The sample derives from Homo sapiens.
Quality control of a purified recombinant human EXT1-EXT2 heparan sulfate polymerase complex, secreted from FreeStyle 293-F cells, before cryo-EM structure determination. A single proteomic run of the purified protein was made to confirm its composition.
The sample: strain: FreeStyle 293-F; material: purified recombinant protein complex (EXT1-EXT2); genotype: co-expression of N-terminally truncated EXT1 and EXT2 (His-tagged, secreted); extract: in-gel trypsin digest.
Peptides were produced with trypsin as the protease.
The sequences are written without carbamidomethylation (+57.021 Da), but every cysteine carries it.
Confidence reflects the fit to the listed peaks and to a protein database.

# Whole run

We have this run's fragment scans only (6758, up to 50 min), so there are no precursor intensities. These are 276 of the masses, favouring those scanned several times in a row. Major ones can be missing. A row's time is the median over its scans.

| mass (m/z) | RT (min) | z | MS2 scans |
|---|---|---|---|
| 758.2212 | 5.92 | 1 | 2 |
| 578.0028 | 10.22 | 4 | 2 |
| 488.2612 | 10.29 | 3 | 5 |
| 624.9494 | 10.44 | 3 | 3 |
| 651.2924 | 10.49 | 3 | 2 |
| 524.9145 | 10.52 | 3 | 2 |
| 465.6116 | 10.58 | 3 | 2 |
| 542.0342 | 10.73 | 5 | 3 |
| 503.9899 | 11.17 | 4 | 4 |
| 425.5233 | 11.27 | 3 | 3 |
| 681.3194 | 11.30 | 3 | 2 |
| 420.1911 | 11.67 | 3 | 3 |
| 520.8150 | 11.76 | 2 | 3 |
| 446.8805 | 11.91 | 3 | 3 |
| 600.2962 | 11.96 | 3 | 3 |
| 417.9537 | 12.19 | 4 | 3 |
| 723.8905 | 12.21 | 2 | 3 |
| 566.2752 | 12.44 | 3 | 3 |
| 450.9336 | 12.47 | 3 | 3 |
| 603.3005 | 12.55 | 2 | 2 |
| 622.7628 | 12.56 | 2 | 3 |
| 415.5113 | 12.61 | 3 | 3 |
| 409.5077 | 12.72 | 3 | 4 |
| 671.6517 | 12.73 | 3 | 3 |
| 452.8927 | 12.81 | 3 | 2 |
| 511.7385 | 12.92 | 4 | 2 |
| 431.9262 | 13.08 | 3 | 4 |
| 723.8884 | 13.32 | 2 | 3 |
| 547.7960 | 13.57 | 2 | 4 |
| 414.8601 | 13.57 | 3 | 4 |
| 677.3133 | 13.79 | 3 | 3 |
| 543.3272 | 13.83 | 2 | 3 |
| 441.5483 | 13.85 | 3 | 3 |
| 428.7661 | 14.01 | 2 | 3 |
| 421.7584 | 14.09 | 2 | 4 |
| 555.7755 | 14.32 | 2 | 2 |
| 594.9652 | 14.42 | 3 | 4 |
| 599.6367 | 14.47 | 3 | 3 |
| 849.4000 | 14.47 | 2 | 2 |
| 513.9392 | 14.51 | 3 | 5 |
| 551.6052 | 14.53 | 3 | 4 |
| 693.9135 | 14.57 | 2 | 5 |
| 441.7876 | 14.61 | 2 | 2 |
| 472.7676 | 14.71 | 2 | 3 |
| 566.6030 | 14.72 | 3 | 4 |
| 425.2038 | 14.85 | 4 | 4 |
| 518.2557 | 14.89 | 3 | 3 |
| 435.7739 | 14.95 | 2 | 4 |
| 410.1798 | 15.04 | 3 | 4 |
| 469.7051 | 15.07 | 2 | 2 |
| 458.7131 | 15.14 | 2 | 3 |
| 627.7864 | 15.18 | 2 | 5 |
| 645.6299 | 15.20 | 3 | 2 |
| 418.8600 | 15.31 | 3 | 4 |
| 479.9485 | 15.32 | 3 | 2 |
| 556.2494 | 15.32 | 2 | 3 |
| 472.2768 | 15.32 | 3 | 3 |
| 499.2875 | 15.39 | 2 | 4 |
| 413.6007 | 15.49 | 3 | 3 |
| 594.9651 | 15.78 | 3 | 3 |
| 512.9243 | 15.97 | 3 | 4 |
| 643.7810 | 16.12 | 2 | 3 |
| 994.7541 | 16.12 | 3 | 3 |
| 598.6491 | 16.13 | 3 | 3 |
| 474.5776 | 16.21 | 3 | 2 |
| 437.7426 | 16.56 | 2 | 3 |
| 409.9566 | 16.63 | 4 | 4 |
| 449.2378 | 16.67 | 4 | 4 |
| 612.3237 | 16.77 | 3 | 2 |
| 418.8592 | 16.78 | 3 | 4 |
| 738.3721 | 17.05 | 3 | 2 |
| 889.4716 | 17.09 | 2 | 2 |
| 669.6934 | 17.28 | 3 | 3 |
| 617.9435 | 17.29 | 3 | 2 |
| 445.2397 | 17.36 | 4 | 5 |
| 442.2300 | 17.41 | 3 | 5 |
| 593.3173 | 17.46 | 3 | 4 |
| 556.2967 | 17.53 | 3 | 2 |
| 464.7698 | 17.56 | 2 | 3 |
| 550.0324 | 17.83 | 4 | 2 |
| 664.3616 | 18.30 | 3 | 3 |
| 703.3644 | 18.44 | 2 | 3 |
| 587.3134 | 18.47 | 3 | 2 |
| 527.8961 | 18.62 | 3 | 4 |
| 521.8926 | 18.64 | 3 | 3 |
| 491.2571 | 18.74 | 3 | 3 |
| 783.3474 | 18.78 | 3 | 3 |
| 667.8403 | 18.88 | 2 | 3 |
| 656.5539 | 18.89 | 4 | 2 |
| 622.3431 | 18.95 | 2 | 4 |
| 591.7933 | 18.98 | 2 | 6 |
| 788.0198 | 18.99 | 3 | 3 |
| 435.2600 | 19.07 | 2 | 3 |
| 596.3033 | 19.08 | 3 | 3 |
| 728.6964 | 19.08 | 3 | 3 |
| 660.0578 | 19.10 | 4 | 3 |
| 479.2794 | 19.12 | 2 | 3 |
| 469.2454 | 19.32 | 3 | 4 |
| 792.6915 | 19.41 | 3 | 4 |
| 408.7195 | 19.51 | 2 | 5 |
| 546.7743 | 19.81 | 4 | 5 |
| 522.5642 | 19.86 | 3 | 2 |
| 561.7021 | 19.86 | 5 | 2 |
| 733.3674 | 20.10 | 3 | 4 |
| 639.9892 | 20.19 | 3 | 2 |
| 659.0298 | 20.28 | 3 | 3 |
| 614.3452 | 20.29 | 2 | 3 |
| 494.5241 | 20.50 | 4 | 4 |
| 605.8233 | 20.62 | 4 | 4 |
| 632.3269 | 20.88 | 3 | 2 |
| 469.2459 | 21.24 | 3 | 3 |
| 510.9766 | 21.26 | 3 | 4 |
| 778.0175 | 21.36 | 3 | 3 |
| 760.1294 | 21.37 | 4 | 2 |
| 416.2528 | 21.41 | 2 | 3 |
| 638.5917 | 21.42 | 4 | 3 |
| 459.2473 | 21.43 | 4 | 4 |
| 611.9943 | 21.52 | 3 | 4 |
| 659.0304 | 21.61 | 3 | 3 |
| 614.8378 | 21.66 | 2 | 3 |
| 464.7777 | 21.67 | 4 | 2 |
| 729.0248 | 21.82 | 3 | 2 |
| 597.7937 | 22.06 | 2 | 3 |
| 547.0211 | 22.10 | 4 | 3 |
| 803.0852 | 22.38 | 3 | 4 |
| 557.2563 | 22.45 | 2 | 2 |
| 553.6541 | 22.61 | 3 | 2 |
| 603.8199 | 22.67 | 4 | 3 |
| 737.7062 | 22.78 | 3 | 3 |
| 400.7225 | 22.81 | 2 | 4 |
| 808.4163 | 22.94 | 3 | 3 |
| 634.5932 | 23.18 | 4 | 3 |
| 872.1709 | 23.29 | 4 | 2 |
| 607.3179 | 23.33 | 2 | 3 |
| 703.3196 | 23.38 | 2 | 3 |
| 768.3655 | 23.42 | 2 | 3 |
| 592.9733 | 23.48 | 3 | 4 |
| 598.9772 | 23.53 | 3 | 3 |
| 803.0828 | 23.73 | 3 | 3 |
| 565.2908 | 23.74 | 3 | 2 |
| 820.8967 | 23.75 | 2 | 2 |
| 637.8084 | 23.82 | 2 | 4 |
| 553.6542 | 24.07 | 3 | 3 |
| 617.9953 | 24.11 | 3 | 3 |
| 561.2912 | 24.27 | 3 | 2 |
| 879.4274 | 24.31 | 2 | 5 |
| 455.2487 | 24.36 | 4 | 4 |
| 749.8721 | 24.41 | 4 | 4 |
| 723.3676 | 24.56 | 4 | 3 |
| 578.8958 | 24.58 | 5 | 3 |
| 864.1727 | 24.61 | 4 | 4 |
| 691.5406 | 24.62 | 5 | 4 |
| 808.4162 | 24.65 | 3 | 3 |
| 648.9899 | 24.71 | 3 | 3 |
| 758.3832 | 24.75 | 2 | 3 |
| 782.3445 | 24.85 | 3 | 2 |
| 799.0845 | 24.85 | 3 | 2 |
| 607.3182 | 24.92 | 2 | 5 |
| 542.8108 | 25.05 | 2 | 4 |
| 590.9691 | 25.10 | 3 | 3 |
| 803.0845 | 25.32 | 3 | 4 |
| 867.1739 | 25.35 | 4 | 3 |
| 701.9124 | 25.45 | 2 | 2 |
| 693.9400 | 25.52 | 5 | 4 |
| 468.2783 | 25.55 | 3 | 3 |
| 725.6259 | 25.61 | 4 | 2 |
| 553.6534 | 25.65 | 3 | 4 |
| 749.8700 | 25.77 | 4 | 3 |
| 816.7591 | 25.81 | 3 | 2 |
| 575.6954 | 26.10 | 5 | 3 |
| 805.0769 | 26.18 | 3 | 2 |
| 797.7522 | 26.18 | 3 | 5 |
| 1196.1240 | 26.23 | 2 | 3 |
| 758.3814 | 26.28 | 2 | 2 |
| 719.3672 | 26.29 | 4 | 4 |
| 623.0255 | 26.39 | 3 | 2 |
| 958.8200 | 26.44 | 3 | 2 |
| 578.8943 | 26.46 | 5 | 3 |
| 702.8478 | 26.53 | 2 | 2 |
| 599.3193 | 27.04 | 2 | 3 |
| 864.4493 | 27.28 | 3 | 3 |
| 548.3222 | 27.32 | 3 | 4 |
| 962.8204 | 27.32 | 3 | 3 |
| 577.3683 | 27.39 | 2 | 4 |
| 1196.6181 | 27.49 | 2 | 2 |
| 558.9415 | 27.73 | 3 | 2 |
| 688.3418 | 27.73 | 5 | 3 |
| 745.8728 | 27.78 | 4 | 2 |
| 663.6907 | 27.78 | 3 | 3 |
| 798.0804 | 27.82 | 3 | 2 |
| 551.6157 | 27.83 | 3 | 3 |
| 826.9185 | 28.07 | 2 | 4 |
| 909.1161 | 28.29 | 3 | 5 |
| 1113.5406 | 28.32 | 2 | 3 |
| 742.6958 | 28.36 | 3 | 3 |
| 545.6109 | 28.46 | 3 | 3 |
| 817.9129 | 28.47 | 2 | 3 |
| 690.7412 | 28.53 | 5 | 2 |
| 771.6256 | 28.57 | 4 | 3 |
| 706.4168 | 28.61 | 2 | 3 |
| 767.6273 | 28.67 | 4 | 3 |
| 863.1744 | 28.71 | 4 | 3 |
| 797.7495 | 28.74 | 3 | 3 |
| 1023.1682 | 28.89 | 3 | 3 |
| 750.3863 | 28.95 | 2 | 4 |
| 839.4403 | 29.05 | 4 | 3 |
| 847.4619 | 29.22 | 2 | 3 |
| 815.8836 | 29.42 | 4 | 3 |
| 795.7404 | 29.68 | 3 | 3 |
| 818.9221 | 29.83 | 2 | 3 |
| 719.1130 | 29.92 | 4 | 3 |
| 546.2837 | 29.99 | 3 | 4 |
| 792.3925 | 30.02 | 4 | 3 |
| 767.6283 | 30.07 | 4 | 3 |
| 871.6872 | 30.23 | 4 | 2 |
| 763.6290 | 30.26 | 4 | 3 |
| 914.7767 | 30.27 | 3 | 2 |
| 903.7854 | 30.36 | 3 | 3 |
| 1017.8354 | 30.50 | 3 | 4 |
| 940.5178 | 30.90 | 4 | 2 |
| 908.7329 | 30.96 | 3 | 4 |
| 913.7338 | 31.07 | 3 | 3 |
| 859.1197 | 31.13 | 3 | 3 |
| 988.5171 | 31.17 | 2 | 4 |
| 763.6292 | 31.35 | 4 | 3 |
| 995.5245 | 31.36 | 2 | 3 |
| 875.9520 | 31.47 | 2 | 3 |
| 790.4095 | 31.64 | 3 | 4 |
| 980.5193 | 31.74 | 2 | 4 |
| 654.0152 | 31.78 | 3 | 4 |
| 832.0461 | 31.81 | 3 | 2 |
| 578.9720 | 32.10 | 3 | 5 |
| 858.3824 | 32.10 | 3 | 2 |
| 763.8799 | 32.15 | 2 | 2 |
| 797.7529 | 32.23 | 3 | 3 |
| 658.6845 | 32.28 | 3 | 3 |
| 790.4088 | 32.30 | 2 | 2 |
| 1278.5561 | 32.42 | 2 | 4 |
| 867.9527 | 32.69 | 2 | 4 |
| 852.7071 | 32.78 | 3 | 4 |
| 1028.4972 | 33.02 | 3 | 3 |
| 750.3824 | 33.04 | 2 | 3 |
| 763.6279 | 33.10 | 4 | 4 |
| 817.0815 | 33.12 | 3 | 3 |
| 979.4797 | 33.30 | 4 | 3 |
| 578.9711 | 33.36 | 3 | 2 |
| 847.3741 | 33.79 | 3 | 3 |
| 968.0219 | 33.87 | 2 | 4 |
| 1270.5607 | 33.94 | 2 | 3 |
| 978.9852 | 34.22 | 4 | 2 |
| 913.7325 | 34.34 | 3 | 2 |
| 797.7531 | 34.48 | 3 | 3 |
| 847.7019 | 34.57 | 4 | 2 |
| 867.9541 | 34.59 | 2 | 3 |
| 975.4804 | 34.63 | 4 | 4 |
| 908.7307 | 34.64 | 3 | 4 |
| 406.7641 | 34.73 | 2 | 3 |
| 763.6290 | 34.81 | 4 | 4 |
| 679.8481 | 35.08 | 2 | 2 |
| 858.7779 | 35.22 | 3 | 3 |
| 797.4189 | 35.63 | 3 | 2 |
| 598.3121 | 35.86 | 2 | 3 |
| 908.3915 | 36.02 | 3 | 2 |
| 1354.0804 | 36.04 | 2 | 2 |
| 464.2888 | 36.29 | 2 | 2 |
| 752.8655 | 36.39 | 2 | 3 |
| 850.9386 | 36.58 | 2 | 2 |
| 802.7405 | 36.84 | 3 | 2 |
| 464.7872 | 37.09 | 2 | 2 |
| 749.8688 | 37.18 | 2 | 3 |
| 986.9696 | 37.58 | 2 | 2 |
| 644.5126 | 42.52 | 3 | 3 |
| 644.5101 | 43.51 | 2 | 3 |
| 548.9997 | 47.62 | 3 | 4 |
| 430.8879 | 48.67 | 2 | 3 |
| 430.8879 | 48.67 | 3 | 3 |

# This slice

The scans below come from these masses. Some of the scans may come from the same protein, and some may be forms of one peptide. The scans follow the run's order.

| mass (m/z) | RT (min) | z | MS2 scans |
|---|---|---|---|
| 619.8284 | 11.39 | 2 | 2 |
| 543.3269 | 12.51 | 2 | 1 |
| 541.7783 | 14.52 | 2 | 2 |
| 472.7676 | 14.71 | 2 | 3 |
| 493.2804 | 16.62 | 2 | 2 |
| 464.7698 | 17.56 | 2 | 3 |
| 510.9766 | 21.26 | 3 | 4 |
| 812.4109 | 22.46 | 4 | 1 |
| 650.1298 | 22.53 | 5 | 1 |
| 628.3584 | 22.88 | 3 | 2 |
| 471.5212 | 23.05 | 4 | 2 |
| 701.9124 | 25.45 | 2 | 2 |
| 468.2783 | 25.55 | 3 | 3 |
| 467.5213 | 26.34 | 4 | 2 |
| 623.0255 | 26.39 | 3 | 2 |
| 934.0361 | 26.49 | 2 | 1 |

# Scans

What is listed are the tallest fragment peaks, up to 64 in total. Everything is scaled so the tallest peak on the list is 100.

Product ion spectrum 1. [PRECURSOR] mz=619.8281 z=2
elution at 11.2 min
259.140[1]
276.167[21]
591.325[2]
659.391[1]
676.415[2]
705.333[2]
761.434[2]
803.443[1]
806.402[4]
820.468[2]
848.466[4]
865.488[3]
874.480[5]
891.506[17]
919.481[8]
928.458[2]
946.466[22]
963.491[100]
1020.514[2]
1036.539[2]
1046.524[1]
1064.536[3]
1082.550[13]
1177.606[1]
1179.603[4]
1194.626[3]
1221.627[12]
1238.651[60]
Ion assignments: 276.167 = y2 +TR; 806.402 = y8; 919.481 = y9 +L; 1082.550 = y10 +Y; 591.325 = b5; 761.434 = b7 +IG; 848.466 = b8 +S; 963.491 = b9 +D; 1064.536 = b10 +T; 259.140 = y2-NH3; 946.466 = b9-NH3; 1046.524 = b10-H2O; 820.468 = a8; 1036.539 = a10; 1238.651 = precursor
Potential peptides:
* RYLTGIGSDTR 99%

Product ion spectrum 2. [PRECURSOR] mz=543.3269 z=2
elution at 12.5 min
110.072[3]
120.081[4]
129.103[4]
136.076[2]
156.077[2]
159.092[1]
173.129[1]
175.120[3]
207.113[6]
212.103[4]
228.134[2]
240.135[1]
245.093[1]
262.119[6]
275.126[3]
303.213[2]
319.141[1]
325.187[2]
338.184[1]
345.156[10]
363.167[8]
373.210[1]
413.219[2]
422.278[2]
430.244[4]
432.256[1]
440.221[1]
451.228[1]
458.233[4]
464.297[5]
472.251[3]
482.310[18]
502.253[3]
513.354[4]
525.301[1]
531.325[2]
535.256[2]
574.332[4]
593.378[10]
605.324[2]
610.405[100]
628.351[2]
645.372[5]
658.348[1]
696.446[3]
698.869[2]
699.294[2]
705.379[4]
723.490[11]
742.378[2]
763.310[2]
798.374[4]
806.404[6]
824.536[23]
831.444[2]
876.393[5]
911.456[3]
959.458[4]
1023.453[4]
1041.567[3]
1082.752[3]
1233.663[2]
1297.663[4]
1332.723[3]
Ion assignments: 303.213 = y2 +RK; 513.354 = y4 +PL; 610.405 = y5 +P; 723.490 = y6 +I; 824.536 = y7 +T; 262.119 = b2 +FN; 363.167 = b3 +T; 129.103 = y1-H2O; 593.378 = y5-NH3; 245.093 = b2-NH3; 345.156 = b3-H2O; 464.297 = int. PPLR; 120.081 = imm F
Potential peptides:
* FNTIPPLRK 99%

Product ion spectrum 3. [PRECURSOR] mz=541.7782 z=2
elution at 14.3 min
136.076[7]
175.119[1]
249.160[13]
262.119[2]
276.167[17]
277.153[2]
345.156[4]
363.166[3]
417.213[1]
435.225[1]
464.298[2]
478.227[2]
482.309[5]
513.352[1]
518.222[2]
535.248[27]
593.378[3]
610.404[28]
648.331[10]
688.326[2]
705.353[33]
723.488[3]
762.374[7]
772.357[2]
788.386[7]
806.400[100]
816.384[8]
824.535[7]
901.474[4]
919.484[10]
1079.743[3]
Relative to scan 1, this peptide measures about 156.10 Da lighter. Shared peaks include scan 1's y2, y8 and y9. Moved by the same mass: that scan's b5 to 435.225 (b4 here).
Ion assignments: 175.119 = y1 +R; 276.167 = y2 +T; 478.227 = y4 +SD; 535.248 = y5 +G; 648.331 = y6 +I; 705.353 = y7 +G; 806.400 = y8 +T; 919.484 = y9 +L; 277.153 = b2 +YL; 435.225 = b4 +TG; 518.222 = y5-NH3; 688.326 = y7-NH3; 788.386 = y8-H2O; 901.474 = y9-H2O; 417.213 = b4-H2O; 249.160 = a2; 136.076 = imm Y
Potential peptides:
* YLTGIGSDTR 99%

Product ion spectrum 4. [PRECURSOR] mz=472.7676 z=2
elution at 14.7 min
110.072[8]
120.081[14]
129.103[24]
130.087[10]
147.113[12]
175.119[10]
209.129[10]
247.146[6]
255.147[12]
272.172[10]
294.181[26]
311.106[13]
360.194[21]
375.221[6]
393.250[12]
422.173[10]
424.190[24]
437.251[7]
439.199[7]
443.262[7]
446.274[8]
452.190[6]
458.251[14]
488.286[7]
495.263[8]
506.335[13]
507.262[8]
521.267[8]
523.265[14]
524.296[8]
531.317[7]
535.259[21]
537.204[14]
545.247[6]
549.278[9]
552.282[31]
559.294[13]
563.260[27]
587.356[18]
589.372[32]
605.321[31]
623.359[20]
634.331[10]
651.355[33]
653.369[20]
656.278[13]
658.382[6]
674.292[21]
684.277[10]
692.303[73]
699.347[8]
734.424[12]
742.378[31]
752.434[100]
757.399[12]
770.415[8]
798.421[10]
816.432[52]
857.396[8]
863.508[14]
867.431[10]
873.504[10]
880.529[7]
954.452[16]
Ion assignments: 147.113 = y1 +K; 294.181 = y2 +F; 393.250 = y3 +V; 506.335 = y4 +L; 653.369 = y5 +M(ox); 816.432 = y6 +Y; 439.199 = b3 +KYM(ox); 552.282 = b4 +L; 651.355 = b5 +V; 798.421 = b6 +F; 129.103 = y1-H2O; 130.087 = y1-NH3; 589.372 = y5-CH4SO; 752.434 = y6-CH4SO; 422.173 = b3-NH3; 488.286 = b4-CH4SO; 535.259 = b4-NH3; 587.356 = b5-CH4SO; 634.331 = b5-NH3; 734.424 = b6-CH4SO; 623.359 = a5; 360.194 = int. M(ox)LV; 424.190 = int. YM(ox)L; 507.262 = int. M(ox)LVF; 120.081 = imm F
Potential peptides:
* KYM(ox)LVFK 99%

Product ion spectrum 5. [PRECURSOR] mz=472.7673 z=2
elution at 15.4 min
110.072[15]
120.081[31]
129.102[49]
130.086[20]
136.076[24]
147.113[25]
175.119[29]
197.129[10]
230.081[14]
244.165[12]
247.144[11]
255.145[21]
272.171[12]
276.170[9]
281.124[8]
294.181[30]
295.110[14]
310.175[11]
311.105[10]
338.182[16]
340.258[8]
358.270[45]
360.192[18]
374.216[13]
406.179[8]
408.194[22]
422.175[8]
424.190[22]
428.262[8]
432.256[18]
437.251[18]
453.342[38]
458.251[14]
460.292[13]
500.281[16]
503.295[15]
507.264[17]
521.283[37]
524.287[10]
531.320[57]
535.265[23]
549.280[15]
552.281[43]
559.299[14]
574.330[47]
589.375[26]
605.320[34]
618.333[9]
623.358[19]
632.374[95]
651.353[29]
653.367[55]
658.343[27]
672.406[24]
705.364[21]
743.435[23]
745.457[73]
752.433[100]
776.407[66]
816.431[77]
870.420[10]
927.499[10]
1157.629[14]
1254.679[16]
Same precursor as scan 4. Shared peaks include scan 4's b4, b5, y1, y2, y5 and y6.
Ion assignments: 147.113 = y1 +K; 294.181 = y2 +F; 653.367 = y5 +M(ox)LV; 816.431 = y6 +Y; 552.281 = b4; 651.353 = b5 +V; 129.102 = y1-H2O; 130.086 = y1-NH3; 276.170 = y2-H2O; 752.433 = y6-CH4SO; 422.175 = b3-NH3; 524.287 = a4; 623.358 = a5; 360.192 = int. M(ox)LV; 424.190 = int. YM(ox)L; 507.264 = int. M(ox)LVF; 120.081 = imm F; 136.076 = imm Y
Potential peptides:
* KYM(ox)LVFK 99%

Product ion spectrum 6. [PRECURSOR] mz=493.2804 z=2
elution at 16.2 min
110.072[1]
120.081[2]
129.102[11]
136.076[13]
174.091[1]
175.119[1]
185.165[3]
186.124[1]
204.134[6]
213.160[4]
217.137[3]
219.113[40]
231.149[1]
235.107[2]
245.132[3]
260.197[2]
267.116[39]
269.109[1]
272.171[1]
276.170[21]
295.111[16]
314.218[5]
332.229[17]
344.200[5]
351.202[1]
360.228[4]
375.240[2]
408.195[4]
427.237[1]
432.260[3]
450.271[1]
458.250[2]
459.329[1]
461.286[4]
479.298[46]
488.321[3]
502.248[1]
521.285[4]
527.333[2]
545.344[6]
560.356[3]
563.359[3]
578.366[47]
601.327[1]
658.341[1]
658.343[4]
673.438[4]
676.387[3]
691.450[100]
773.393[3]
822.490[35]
Ion assignments: 204.134 = y2 +GK; 332.229 = y3 +K; 479.298 = y4 +F; 578.366 = y5 +V; 691.450 = y6 +L; 822.490 = y7 +M; 295.111 = b2 +YM; 408.195 = b3 +L; 129.102 = y1-H2O; 186.124 = y2-H2O; 314.218 = y3-H2O; 461.286 = y4-H2O; 267.116 = a2; 185.165 = int. LV-CO; 213.160 = int. LV; 217.137 = int. ML-CO; 245.132 = int. ML; 276.170 = int. FK; 344.200 = int. MLV; 360.228 = int. LVF; 375.240 = int. VFK; 432.260 = int. VFKG; 488.321 = int. LVFK; 120.081 = imm F; 136.076 = imm Y
Potential peptides:
* YMLVFKGK 99%

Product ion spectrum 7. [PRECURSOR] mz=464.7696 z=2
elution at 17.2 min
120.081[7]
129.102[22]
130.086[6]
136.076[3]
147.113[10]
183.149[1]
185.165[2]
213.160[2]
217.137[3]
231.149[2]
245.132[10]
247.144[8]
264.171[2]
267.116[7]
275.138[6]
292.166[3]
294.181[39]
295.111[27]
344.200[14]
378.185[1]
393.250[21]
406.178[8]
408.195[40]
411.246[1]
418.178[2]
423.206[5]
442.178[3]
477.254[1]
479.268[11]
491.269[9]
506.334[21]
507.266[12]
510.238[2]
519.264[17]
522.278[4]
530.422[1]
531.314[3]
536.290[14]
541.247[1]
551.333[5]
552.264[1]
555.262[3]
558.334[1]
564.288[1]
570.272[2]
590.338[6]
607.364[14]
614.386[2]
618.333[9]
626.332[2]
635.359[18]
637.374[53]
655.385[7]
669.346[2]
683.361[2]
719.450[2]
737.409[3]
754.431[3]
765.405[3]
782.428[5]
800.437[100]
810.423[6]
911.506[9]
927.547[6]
Compared with scan 5, the neutral mass is about 16.00 Da lighter. The peaks in common include scan 5's y1 and y2. Shifted by that mass: that scan's b4 to 536.290, b5 to 635.359, y5 to 637.374, y6 to 800.437.
Ion assignments: 147.113 = y1 +K; 294.181 = y2 +F; 393.250 = y3 +V; 506.334 = y4 +L; 637.374 = y5 +M; 800.437 = y6 +Y; 292.166 = b2 +KY; 423.206 = b3 +M; 536.290 = b4 +L; 635.359 = b5 +V; 782.428 = b6 +F; 129.102 = y1-H2O; 130.086 = y1-NH3; 275.138 = b2-NH3; 406.178 = b3-NH3; 519.264 = b4-NH3; 618.333 = b5-NH3; 765.405 = b6-NH3; 264.171 = a2; 607.364 = a5; 754.431 = a6; 185.165 = int. LV-CO; 213.160 = int. LV; 217.137 = int. ML-CO; 245.132 = int. ML; 247.144 = int. VF; 267.116 = int. YM-CO; 295.111 = int. YM; 344.200 = int. MLV; 408.195 = int. YML; 491.269 = int. MLVF; 507.266 = int. YMLV; 120.081 = imm F; 136.076 = imm Y
Potential peptides:
* KYMLVFK 99%

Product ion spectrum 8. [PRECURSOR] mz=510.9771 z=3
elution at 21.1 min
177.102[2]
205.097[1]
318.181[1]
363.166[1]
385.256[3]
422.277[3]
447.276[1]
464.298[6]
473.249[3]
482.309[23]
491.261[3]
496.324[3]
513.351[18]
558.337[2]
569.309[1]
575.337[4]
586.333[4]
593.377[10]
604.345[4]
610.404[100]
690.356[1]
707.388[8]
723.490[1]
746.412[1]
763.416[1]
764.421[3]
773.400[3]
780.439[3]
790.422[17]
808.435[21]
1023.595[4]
Compared with scan 2, this peptide measures about 445.27 Da heavier. Shared peaks include that scan's y4, y5 and y6. Moved by the same mass: that scan's b2 to 707.388 (b6 here), b3 to 808.435 (b7 here).
Ion assignments: 513.351 = y4; 610.404 = y5 +P; 723.490 = y6 +I; 205.097 = b2 +GF; 318.181 = b3 +L; 707.388 = b6 +KFN; 808.435 = b7 +T; 496.324 = y4-NH3; 593.377 = y5-NH3; 575.337 = b5-H2O; 690.356 = b6-NH3; 790.422 = b7-H2O; 177.102 = a2; 780.439 = a7; 363.166 = int. FNT; 464.298 = int. PPLR; 491.261 = int. KFNT
Potential peptides:
* GFLKFNTIPPLRK 99%

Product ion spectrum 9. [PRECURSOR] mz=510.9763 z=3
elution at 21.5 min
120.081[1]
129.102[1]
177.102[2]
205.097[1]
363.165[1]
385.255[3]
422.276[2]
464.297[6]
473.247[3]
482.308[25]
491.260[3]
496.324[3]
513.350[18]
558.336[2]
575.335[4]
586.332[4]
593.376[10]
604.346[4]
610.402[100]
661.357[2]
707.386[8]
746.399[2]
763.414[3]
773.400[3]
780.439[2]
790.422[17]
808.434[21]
The same precursor as scan 8 and at about the same time. Shared peaks include that scan's b2, b6, b7, y4 and y5.
Ion assignments: 513.350 = y4; 610.402 = y5 +P; 205.097 = b2 +GF; 707.386 = b6; 808.434 = b7 +T; 129.102 = y1-H2O; 496.324 = y4-NH3; 593.376 = y5-NH3; 575.335 = b5-H2O; 790.422 = b7-H2O; 177.102 = a2; 780.439 = a7; 363.165 = int. FNT; 464.297 = int. PPLR; 491.260 = int. KFNT; 120.081 = imm F
Potential peptides:
* GFLKFNTIPPLRK 90%

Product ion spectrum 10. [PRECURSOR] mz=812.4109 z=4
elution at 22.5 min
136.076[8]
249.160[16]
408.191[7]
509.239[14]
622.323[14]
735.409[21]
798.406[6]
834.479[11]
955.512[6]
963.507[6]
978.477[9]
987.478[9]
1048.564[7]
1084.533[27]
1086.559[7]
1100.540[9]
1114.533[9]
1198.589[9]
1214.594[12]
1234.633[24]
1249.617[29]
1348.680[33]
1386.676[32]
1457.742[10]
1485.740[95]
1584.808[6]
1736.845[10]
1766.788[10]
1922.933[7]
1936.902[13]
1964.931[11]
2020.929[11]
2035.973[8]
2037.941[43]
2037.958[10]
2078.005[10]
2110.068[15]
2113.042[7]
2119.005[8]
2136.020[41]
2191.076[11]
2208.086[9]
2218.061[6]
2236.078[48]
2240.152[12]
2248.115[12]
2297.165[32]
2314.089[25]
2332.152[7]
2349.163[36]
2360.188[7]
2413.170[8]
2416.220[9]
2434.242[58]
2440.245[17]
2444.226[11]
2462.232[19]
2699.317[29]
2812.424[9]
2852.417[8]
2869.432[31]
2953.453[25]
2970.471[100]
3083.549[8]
Against scan 3, this peptide measures about 2164.07 Da heavier. Shifted by that mass: that scan's y2 to 2440.245 (y21 here), y5 to 2699.317 (y24 here), y6 to 2812.424 (y25 here), y7 to 2869.432 (y26 here), y8 to 2970.471 (y27 here).
Ion assignments: 408.191 = y3 +TCK; 509.239 = y4 +T; 622.323 = y5 +L; 735.409 = y6 +L; 834.479 = y7 +V; 1048.564 = y9 +DV; 1234.633 = y11 +GE; 1348.680 = y12 +N; 1485.740 = y13 +H; 1584.808 = y14 +V; 2440.245 = y21; 2699.317 = y24 +GSD; 2812.424 = y25 +I; 2869.432 = y26 +G; 2970.471 = y27 +T; 3083.549 = y28 +L; 1249.617 = b12; 2314.089 = b21; 2413.170 = b22 +V; 2852.417 = y26-NH3; 2953.453 = y27-NH3; 249.160 = a2; 136.076 = imm Y
Potential peptides:
* YLTGIGSDTRNALYHVHNGEDVVLLTTCK 99%

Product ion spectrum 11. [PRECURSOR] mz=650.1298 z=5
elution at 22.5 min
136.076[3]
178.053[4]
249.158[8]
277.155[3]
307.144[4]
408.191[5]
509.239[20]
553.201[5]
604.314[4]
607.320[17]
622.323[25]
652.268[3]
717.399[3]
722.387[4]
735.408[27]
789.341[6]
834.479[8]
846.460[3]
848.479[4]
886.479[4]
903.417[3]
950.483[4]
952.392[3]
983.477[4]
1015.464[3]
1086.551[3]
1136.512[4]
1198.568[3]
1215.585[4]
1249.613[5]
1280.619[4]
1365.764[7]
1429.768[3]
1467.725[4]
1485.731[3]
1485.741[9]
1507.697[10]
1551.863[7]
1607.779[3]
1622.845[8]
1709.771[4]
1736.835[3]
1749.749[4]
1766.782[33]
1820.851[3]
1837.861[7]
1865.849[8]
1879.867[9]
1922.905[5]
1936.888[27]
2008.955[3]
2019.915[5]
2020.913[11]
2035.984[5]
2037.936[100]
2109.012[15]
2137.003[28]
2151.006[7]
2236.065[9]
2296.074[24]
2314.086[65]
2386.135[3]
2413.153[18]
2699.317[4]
Same neutral mass as scan 10, in a different charge state and at about the same time. The peaks in common include that scan's b22, y3, y4, y5, y6, y7, y13 and y24.
Ion assignments: 307.144 = y2 +CK; 408.191 = y3 +T; 509.239 = y4 +T; 622.323 = y5 +L; 735.408 = y6 +L; 834.479 = y7 +V; 1485.741 = y13; 2699.317 = y24; 277.155 = b2 +YL; 1249.613 = b12; 2314.086 = b21; 2413.153 = b22 +V; 604.314 = y5-H2O; 717.399 = y6-H2O; 1467.725 = y13-H2O; 2296.074 = b21-H2O; 1198.568 = b22-NH3++; 249.158 = a2; 136.076 = imm Y
Potential peptides:
* YLTGIGSDTRNALYHVHNGEDVVLLTTCK 90%

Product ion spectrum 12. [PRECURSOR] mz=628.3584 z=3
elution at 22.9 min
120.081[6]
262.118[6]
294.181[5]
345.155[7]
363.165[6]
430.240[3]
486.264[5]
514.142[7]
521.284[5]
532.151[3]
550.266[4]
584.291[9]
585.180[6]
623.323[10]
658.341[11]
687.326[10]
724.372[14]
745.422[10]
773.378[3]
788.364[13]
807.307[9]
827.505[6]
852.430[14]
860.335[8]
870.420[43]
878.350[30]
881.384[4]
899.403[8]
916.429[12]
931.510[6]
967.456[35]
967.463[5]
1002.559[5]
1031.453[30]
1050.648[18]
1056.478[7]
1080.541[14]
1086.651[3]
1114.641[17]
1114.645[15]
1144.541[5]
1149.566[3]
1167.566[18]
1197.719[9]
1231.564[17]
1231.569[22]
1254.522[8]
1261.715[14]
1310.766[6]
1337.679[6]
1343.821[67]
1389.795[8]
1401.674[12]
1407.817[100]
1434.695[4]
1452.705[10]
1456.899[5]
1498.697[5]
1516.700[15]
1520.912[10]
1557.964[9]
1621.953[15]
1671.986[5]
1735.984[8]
Against scan 2, this peptide measures about 797.41 Da heavier. The peaks in common include that scan's b2 and b3. Shifted by that mass: that scan's y4 to 1310.766 (y10 here), y5 to 1407.817 (y11 here), y6 to 1520.912 (y12 here), y7 to 1621.953 (y13 here).
Ion assignments: 294.181 = y2 +FK; 1310.766 = y10; 1407.817 = y11 +P; 1520.912 = y12 +I; 1621.953 = y13 +T; 1735.984 = y14 +N; 262.118 = b2 +FN; 363.165 = b3 +T; 1343.821 = y11-CH4SO; 1456.899 = y12-CH4SO; 1671.986 = y14-CH4SO; 345.155 = b3-H2O; 120.081 = imm F
Potential peptides:
* FNTIPPLRKYM(ox)LVFK 90%

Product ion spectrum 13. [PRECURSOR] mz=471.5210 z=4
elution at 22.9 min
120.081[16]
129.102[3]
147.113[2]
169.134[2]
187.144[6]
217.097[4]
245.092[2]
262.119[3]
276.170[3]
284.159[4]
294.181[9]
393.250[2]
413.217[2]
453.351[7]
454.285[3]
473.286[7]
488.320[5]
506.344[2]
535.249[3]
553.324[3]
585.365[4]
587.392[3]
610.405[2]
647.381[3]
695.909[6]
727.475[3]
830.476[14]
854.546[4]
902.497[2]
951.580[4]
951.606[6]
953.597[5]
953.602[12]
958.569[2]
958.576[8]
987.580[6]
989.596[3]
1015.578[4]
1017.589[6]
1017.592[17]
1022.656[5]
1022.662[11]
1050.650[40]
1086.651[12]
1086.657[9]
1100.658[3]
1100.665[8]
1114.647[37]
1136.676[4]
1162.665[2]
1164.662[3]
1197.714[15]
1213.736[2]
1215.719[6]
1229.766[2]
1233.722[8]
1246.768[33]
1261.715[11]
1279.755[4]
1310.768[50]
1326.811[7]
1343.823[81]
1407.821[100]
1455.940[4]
Same neutral mass as scan 12, in a different charge state and at about the same time. Shared peaks include scan 12's b2, y2, y10 and y11.
Ion assignments: 147.113 = y1 +K; 294.181 = y2 +F; 393.250 = y3 +V; 1310.768 = y10; 1407.821 = y11 +P; 262.119 = b2 +FN; 129.102 = y1-H2O; 276.170 = y2-H2O; 488.320 = y4-H2O; 1246.768 = y10-CH4SO; 1343.823 = y11-CH4SO; 245.092 = b2-NH3; 120.081 = imm F
Potential peptides:
* FNTIPPLRKYM(ox)LVFK 99%

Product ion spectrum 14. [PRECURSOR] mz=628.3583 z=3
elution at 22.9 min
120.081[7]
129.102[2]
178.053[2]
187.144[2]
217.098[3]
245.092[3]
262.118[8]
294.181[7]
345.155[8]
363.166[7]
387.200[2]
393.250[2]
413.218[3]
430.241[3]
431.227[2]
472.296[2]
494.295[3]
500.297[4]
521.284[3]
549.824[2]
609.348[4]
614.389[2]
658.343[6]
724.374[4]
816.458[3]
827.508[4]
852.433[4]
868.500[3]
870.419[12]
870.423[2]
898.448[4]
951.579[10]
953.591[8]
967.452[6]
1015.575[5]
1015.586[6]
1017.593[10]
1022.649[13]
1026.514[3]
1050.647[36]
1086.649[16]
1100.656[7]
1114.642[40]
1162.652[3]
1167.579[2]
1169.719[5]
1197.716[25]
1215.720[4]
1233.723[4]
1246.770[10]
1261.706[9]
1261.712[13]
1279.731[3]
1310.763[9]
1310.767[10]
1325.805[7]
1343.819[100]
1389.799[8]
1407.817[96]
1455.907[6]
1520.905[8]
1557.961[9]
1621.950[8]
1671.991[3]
Same precursor as scan 12 and at about the same time. Recurring here: that scan's b2, b3, y2, y10, y11, y12 and y13.
Ion assignments: 294.181 = y2 +FK; 393.250 = y3 +V; 1310.767 = y10; 1407.817 = y11 +P; 1520.905 = y12 +I; 1621.950 = y13 +T; 868.500 = y14++ +N; 262.118 = b2 +FN; 363.166 = b3 +T; 129.102 = y1-H2O; 1246.770 = y10-CH4SO; 1343.819 = y11-CH4SO; 1557.961 = y13-CH4SO; 1671.991 = y14-CH4SO; 245.092 = b2-NH3; 345.155 = b3-H2O; 120.081 = imm F
Potential peptides:
* FNTIPPLRKYM(ox)LVFK 98%

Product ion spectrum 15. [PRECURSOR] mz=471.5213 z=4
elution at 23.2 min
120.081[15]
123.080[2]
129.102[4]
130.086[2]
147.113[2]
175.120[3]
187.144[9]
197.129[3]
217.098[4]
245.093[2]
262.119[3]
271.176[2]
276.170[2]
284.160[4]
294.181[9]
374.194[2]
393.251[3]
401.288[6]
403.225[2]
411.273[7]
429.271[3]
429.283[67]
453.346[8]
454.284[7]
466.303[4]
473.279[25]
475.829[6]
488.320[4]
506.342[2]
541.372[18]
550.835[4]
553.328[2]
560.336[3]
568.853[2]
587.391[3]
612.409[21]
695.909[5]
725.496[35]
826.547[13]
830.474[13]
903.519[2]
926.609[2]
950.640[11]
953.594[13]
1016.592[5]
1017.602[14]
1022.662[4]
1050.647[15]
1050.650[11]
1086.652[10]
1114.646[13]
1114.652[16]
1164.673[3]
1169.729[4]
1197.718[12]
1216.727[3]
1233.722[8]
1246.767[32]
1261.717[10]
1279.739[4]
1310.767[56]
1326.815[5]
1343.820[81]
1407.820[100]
The same precursor as scan 13 and at about the same time. Shared peaks include scan 13's b2, y1, y2, y3, y10 and y11.
Ion assignments: 147.113 = y1 +K; 294.181 = y2 +F; 393.251 = y3 +V; 197.129 = y3++; 1310.767 = y10; 1407.820 = y11 +P; 262.119 = b2 +FN; 129.102 = y1-H2O; 130.086 = y1-NH3; 276.170 = y2-H2O; 1246.767 = y10-CH4SO; 1343.820 = y11-CH4SO; 245.093 = b2-NH3; 120.081 = imm F
Potential peptides:
* FNTIPPLRKYM(ox)LVFK 98%

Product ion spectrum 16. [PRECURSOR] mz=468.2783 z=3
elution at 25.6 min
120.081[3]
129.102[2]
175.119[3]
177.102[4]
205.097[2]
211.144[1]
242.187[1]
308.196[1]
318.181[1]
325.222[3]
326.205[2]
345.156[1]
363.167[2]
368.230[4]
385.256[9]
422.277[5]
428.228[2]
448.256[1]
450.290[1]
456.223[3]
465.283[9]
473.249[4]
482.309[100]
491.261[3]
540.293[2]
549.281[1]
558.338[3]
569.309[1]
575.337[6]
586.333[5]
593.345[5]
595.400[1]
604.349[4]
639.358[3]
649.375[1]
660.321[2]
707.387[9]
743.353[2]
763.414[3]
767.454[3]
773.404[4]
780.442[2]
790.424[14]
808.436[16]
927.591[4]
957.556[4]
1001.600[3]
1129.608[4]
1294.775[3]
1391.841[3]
Relative to scan 9, the neutral mass is about 128.09 Da lighter. The peaks in common include scan 9's b2, b6 and b7. Shifted by that mass: that scan's y4 to 385.256 (y3 here), y5 to 482.309 (y4 here).
Ion assignments: 175.119 = y1 +R; 385.256 = y3 +PL; 482.309 = y4 +P; 957.556 = y8; 205.097 = b2 +GF; 318.181 = b3 +L; 593.345 = b5 +KF; 707.387 = b6 +N; 808.436 = b7 +T; 368.230 = y3-NH3; 465.283 = y4-NH3; 575.337 = b5-H2O; 790.424 = b7-H2O; 177.102 = a2; 780.442 = a7; 211.144 = int. IP; 242.187 = int. LK; 308.196 = int. IPP; 345.156 = int. FNT-H2O; 363.167 = int. FNT; 491.261 = int. KFNT; 120.081 = imm F
Potential peptides:
* GFLKFNTIPPLR 99%

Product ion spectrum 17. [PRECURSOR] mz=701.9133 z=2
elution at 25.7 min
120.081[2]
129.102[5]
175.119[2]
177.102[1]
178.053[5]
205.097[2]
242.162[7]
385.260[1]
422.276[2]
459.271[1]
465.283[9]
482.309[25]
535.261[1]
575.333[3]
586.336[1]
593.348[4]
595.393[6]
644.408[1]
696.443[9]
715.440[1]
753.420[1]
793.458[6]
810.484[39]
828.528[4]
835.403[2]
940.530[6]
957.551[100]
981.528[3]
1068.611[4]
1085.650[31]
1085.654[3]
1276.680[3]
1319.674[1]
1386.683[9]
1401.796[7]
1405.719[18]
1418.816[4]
The same neutral mass as scan 16, at another charge and at about the same time. Shared peaks include scan 16's b2, b5, y1, y3, y4 and y8.
Ion assignments: 175.119 = y1 +R; 385.260 = y3 +PL; 482.309 = y4 +P; 595.393 = y5 +I; 696.443 = y6 +T; 810.484 = y7 +N; 957.551 = y8 +F; 1085.650 = y9 +K; 205.097 = b2 +GF; 593.348 = b5 +LKF; 465.283 = y4-NH3; 793.458 = y7-NH3; 940.530 = y8-NH3; 575.333 = b5-H2O; 177.102 = a2; 120.081 = imm F
Potential peptides:
* GFLKFNTIPPLR 99%

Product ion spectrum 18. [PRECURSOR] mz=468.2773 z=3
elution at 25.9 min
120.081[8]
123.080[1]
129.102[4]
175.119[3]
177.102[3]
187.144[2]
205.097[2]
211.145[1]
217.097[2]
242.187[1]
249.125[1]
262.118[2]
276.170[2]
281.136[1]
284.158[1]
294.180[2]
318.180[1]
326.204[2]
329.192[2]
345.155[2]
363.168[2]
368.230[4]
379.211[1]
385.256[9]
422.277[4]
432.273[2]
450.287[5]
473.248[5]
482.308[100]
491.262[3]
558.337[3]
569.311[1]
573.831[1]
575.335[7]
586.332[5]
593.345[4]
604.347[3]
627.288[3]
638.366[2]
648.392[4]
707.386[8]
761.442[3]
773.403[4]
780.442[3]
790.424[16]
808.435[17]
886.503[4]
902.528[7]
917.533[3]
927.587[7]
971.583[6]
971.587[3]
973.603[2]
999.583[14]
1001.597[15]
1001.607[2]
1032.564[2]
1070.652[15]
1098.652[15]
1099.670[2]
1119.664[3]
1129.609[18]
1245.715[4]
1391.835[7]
Same neutral mass as scan 17, at another charge and at about the same time. Shared peaks include that scan's b2, b5, y1, y3 and y4.
Ion assignments: 175.119 = y1 +R; 385.256 = y3 +PL; 482.308 = y4 +P; 205.097 = b2 +GF; 318.180 = b3 +L; 593.345 = b5 +KF; 707.386 = b6 +N; 808.435 = b7 +T; 368.230 = y3-NH3; 575.335 = b5-H2O; 790.424 = b7-H2O; 177.102 = a2; 780.442 = a7; 211.145 = int. IP; 242.187 = int. LK; 262.118 = int. FN; 276.170 = int. KF; 345.155 = int. FNT-H2O; 363.168 = int. FNT; 491.262 = int. KFNT; 120.081 = imm F
Potential peptides:
* GFLKFNTIPPLR 99%

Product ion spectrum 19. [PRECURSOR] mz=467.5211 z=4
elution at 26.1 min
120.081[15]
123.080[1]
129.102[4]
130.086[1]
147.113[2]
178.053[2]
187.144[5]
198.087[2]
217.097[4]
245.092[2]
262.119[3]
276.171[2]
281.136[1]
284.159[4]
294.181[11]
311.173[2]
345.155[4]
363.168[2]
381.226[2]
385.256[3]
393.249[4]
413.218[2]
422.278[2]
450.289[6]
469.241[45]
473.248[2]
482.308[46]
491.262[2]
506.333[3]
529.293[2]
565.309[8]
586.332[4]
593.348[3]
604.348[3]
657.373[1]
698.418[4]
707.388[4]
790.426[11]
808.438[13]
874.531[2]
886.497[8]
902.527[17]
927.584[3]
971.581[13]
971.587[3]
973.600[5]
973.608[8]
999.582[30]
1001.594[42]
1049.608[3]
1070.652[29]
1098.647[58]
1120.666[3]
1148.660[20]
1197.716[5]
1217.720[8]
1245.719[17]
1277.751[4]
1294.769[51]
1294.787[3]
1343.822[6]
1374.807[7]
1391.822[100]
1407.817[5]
Against scan 14, the neutral mass is about 16.00 Da lighter. Shared peaks include that scan's b2, b3, y2 and y3. Moved by the same mass: scan 14's y10 to 1294.769, y11 to 1391.822.
Ion assignments: 147.113 = y1 +K; 294.181 = y2 +F; 393.249 = y3 +V; 506.333 = y4 +L; 1197.716 = y9; 1294.769 = y10 +P; 1391.822 = y11 +P; 262.119 = b2 +FN; 363.168 = b3 +T; 129.102 = y1-H2O; 130.086 = y1-NH3; 276.171 = y2-H2O; 1277.751 = y10-NH3; 1374.807 = y11-NH3; 245.092 = b2-NH3; 345.155 = b3-H2O; 120.081 = imm F
Potential peptides:
* FNTIPPLRKYMLVFK 99%

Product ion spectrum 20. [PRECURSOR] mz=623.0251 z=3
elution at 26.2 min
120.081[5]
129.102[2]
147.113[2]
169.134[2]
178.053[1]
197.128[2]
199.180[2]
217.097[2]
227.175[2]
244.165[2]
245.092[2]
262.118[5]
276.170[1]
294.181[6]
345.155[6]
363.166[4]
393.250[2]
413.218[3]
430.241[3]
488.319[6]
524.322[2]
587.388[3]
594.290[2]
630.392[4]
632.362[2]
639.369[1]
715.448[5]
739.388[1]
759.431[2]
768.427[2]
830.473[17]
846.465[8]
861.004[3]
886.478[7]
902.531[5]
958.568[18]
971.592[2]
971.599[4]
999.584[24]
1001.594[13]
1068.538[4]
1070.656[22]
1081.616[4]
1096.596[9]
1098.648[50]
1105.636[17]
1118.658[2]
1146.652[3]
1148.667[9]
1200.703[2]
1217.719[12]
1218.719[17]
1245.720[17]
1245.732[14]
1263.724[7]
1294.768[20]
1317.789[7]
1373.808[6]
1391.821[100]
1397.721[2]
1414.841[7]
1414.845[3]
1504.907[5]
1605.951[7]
Same neutral mass as scan 19, in a different charge state and at about the same time. The peaks in common include scan 19's b2, b3, y1, y2, y3, y10 and y11.
Ion assignments: 147.113 = y1 +K; 294.181 = y2 +F; 393.250 = y3 +V; 197.128 = y3++; 1294.768 = y10; 1391.821 = y11 +P; 1504.907 = y12 +I; 1605.951 = y13 +T; 262.118 = b2 +FN; 363.166 = b3 +T; 129.102 = y1-H2O; 276.170 = y2-H2O; 488.319 = y4-H2O; 639.369 = y10-NH3++; 245.092 = b2-NH3; 345.155 = b3-H2O; 120.081 = imm F
Potential peptides:
* FNTIPPLRKYMLVFK 99%

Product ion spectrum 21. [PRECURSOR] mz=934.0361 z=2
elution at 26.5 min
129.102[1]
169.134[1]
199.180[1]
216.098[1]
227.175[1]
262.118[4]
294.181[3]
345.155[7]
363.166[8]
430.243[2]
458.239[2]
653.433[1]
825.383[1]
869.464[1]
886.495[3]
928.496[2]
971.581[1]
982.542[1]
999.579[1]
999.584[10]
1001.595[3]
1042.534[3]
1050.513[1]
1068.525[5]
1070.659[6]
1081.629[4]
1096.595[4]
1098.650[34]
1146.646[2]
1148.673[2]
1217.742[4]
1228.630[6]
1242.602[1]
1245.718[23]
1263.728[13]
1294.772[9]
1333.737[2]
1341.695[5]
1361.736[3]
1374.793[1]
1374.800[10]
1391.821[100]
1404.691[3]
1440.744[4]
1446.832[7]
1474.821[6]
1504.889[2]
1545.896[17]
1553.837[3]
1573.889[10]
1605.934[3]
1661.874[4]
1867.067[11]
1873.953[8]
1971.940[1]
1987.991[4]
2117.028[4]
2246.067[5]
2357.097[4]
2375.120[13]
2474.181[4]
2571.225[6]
Same neutral mass as scan 19, at another charge and at about the same time. Shared peaks include scan 19's b2, b3, y2, y10 and y11.
Ion assignments: 294.181 = y2 +FK; 1294.772 = y10; 1391.821 = y11 +P; 262.118 = b2 +FN; 363.166 = b3 +T; 1361.736 = b11; 1474.821 = b12 +L; 1573.889 = b13 +V; 129.102 = y1-H2O; 1374.793 = y11-NH3; 345.155 = b3-H2O; 458.239 = b4-H2O; 1333.737 = a11; 1446.832 = a12; 1545.896 = a13; 1867.067 = precursor
Potential peptides:
* FNTIPPLRKYMLVFK 99%

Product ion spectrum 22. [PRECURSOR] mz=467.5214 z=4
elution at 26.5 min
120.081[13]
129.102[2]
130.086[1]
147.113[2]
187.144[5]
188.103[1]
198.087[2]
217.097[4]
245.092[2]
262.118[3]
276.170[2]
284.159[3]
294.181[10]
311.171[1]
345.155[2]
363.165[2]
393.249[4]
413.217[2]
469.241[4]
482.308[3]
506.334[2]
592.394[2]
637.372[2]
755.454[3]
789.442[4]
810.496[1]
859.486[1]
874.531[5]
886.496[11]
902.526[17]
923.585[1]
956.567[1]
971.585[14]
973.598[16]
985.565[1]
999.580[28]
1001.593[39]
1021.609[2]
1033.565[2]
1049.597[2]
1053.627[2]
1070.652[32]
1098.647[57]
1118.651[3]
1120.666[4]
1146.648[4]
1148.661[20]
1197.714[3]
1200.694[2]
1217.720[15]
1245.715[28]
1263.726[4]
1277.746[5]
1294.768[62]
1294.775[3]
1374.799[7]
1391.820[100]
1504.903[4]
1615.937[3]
The same neutral mass as scan 21, at another charge and at about the same time. The peaks in common include that scan's b2, b3, y2, y10 and y11.
Ion assignments: 147.113 = y1 +K; 294.181 = y2 +F; 393.249 = y3 +V; 506.334 = y4 +L; 637.372 = y5 +M; 1197.714 = y9; 1294.768 = y10 +P; 1391.820 = y11 +P; 1504.903 = y12 +I; 262.118 = b2 +FN; 363.165 = b3 +T; 129.102 = y1-H2O; 130.086 = y1-NH3; 276.170 = y2-H2O; 1277.746 = y10-NH3; 1374.799 = y11-NH3; 245.092 = b2-NH3; 345.155 = b3-H2O; 592.394 = int. PPLRK; 755.454 = int. PPLRKY; 789.442 = int. PLRKYM; 120.081 = imm F
Potential peptides:
* FNTIPPLRKYMLVFK 99%

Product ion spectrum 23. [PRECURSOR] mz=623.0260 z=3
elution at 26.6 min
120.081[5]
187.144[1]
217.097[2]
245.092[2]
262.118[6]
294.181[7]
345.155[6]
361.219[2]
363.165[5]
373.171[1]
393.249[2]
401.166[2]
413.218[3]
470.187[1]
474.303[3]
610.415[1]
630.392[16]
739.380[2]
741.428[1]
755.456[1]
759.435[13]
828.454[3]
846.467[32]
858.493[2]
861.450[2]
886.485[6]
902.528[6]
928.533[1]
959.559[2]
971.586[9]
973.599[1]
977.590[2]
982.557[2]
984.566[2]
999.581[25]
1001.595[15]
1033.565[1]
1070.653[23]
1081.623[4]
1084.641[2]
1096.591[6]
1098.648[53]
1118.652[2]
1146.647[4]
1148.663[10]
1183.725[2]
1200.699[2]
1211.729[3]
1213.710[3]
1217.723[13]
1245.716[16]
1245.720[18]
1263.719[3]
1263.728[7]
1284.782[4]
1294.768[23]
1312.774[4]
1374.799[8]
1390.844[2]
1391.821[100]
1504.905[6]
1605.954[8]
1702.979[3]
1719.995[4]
Same neutral mass as scan 22, in a different charge state and at about the same time. The peaks in common include scan 22's b2, b3, y2, y3, y10, y11 and y12.
Ion assignments: 294.181 = y2 +FK; 393.249 = y3 +V; 928.533 = y7; 1084.641 = y8 +R; 1294.768 = y10 +PL; 1391.821 = y11 +P; 1504.905 = y12 +I; 1605.954 = y13 +T; 1719.995 = y14 +N; 262.118 = b2 +FN; 363.165 = b3 +T; 1374.799 = y11-NH3; 245.092 = b2-NH3; 345.155 = b3-H2O; 755.456 = int. PPLRKY; 120.081 = imm F
Potential peptides:
* FNTIPPLRKYMLVFK 99%

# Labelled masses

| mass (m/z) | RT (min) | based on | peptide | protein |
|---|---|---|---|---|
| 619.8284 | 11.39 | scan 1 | RYLTGIGSDTR | EXT1 |
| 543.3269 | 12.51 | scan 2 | FNTIPPLRK | EXT1 |
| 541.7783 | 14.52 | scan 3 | YLTGIGSDTR | EXT1 |
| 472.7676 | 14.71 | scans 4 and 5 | KYM(ox)LVFK | EXT1 |
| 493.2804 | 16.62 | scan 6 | YMLVFKGK | EXT1 |
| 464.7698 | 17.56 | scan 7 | KYMLVFK | EXT1 |
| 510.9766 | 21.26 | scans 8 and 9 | GFLKFNTIPPLRK | EXT1 |
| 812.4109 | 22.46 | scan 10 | YLTGIGSDTRNALYHVHNGEDVVLLTTCK | EXT1 |
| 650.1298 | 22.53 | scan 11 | YLTGIGSDTRNALYHVHNGEDVVLLTTCK | EXT1 |
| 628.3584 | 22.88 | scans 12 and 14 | FNTIPPLRKYM(ox)LVFK | EXT1 |
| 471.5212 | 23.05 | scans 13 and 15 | FNTIPPLRKYM(ox)LVFK | EXT1 |
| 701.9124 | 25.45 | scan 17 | GFLKFNTIPPLR | EXT1 |
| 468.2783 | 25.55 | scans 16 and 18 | GFLKFNTIPPLR | EXT1 |
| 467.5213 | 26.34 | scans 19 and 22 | FNTIPPLRKYMLVFK | EXT1 |
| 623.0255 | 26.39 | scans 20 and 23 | FNTIPPLRKYMLVFK | EXT1 |
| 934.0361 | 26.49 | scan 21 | FNTIPPLRKYMLVFK | EXT1 |

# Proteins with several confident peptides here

- Scans 1, 2, 3, 4, 5, 6, 7, 8, 9, 10, 11, 12, 13, 14, 15, 16, 17, 18, 19, 20, 21, 22 and 23: 9 peptides of Exostosin-1 (EXT1, Q16394). These scans cover residues 249-299 of its 746 residues.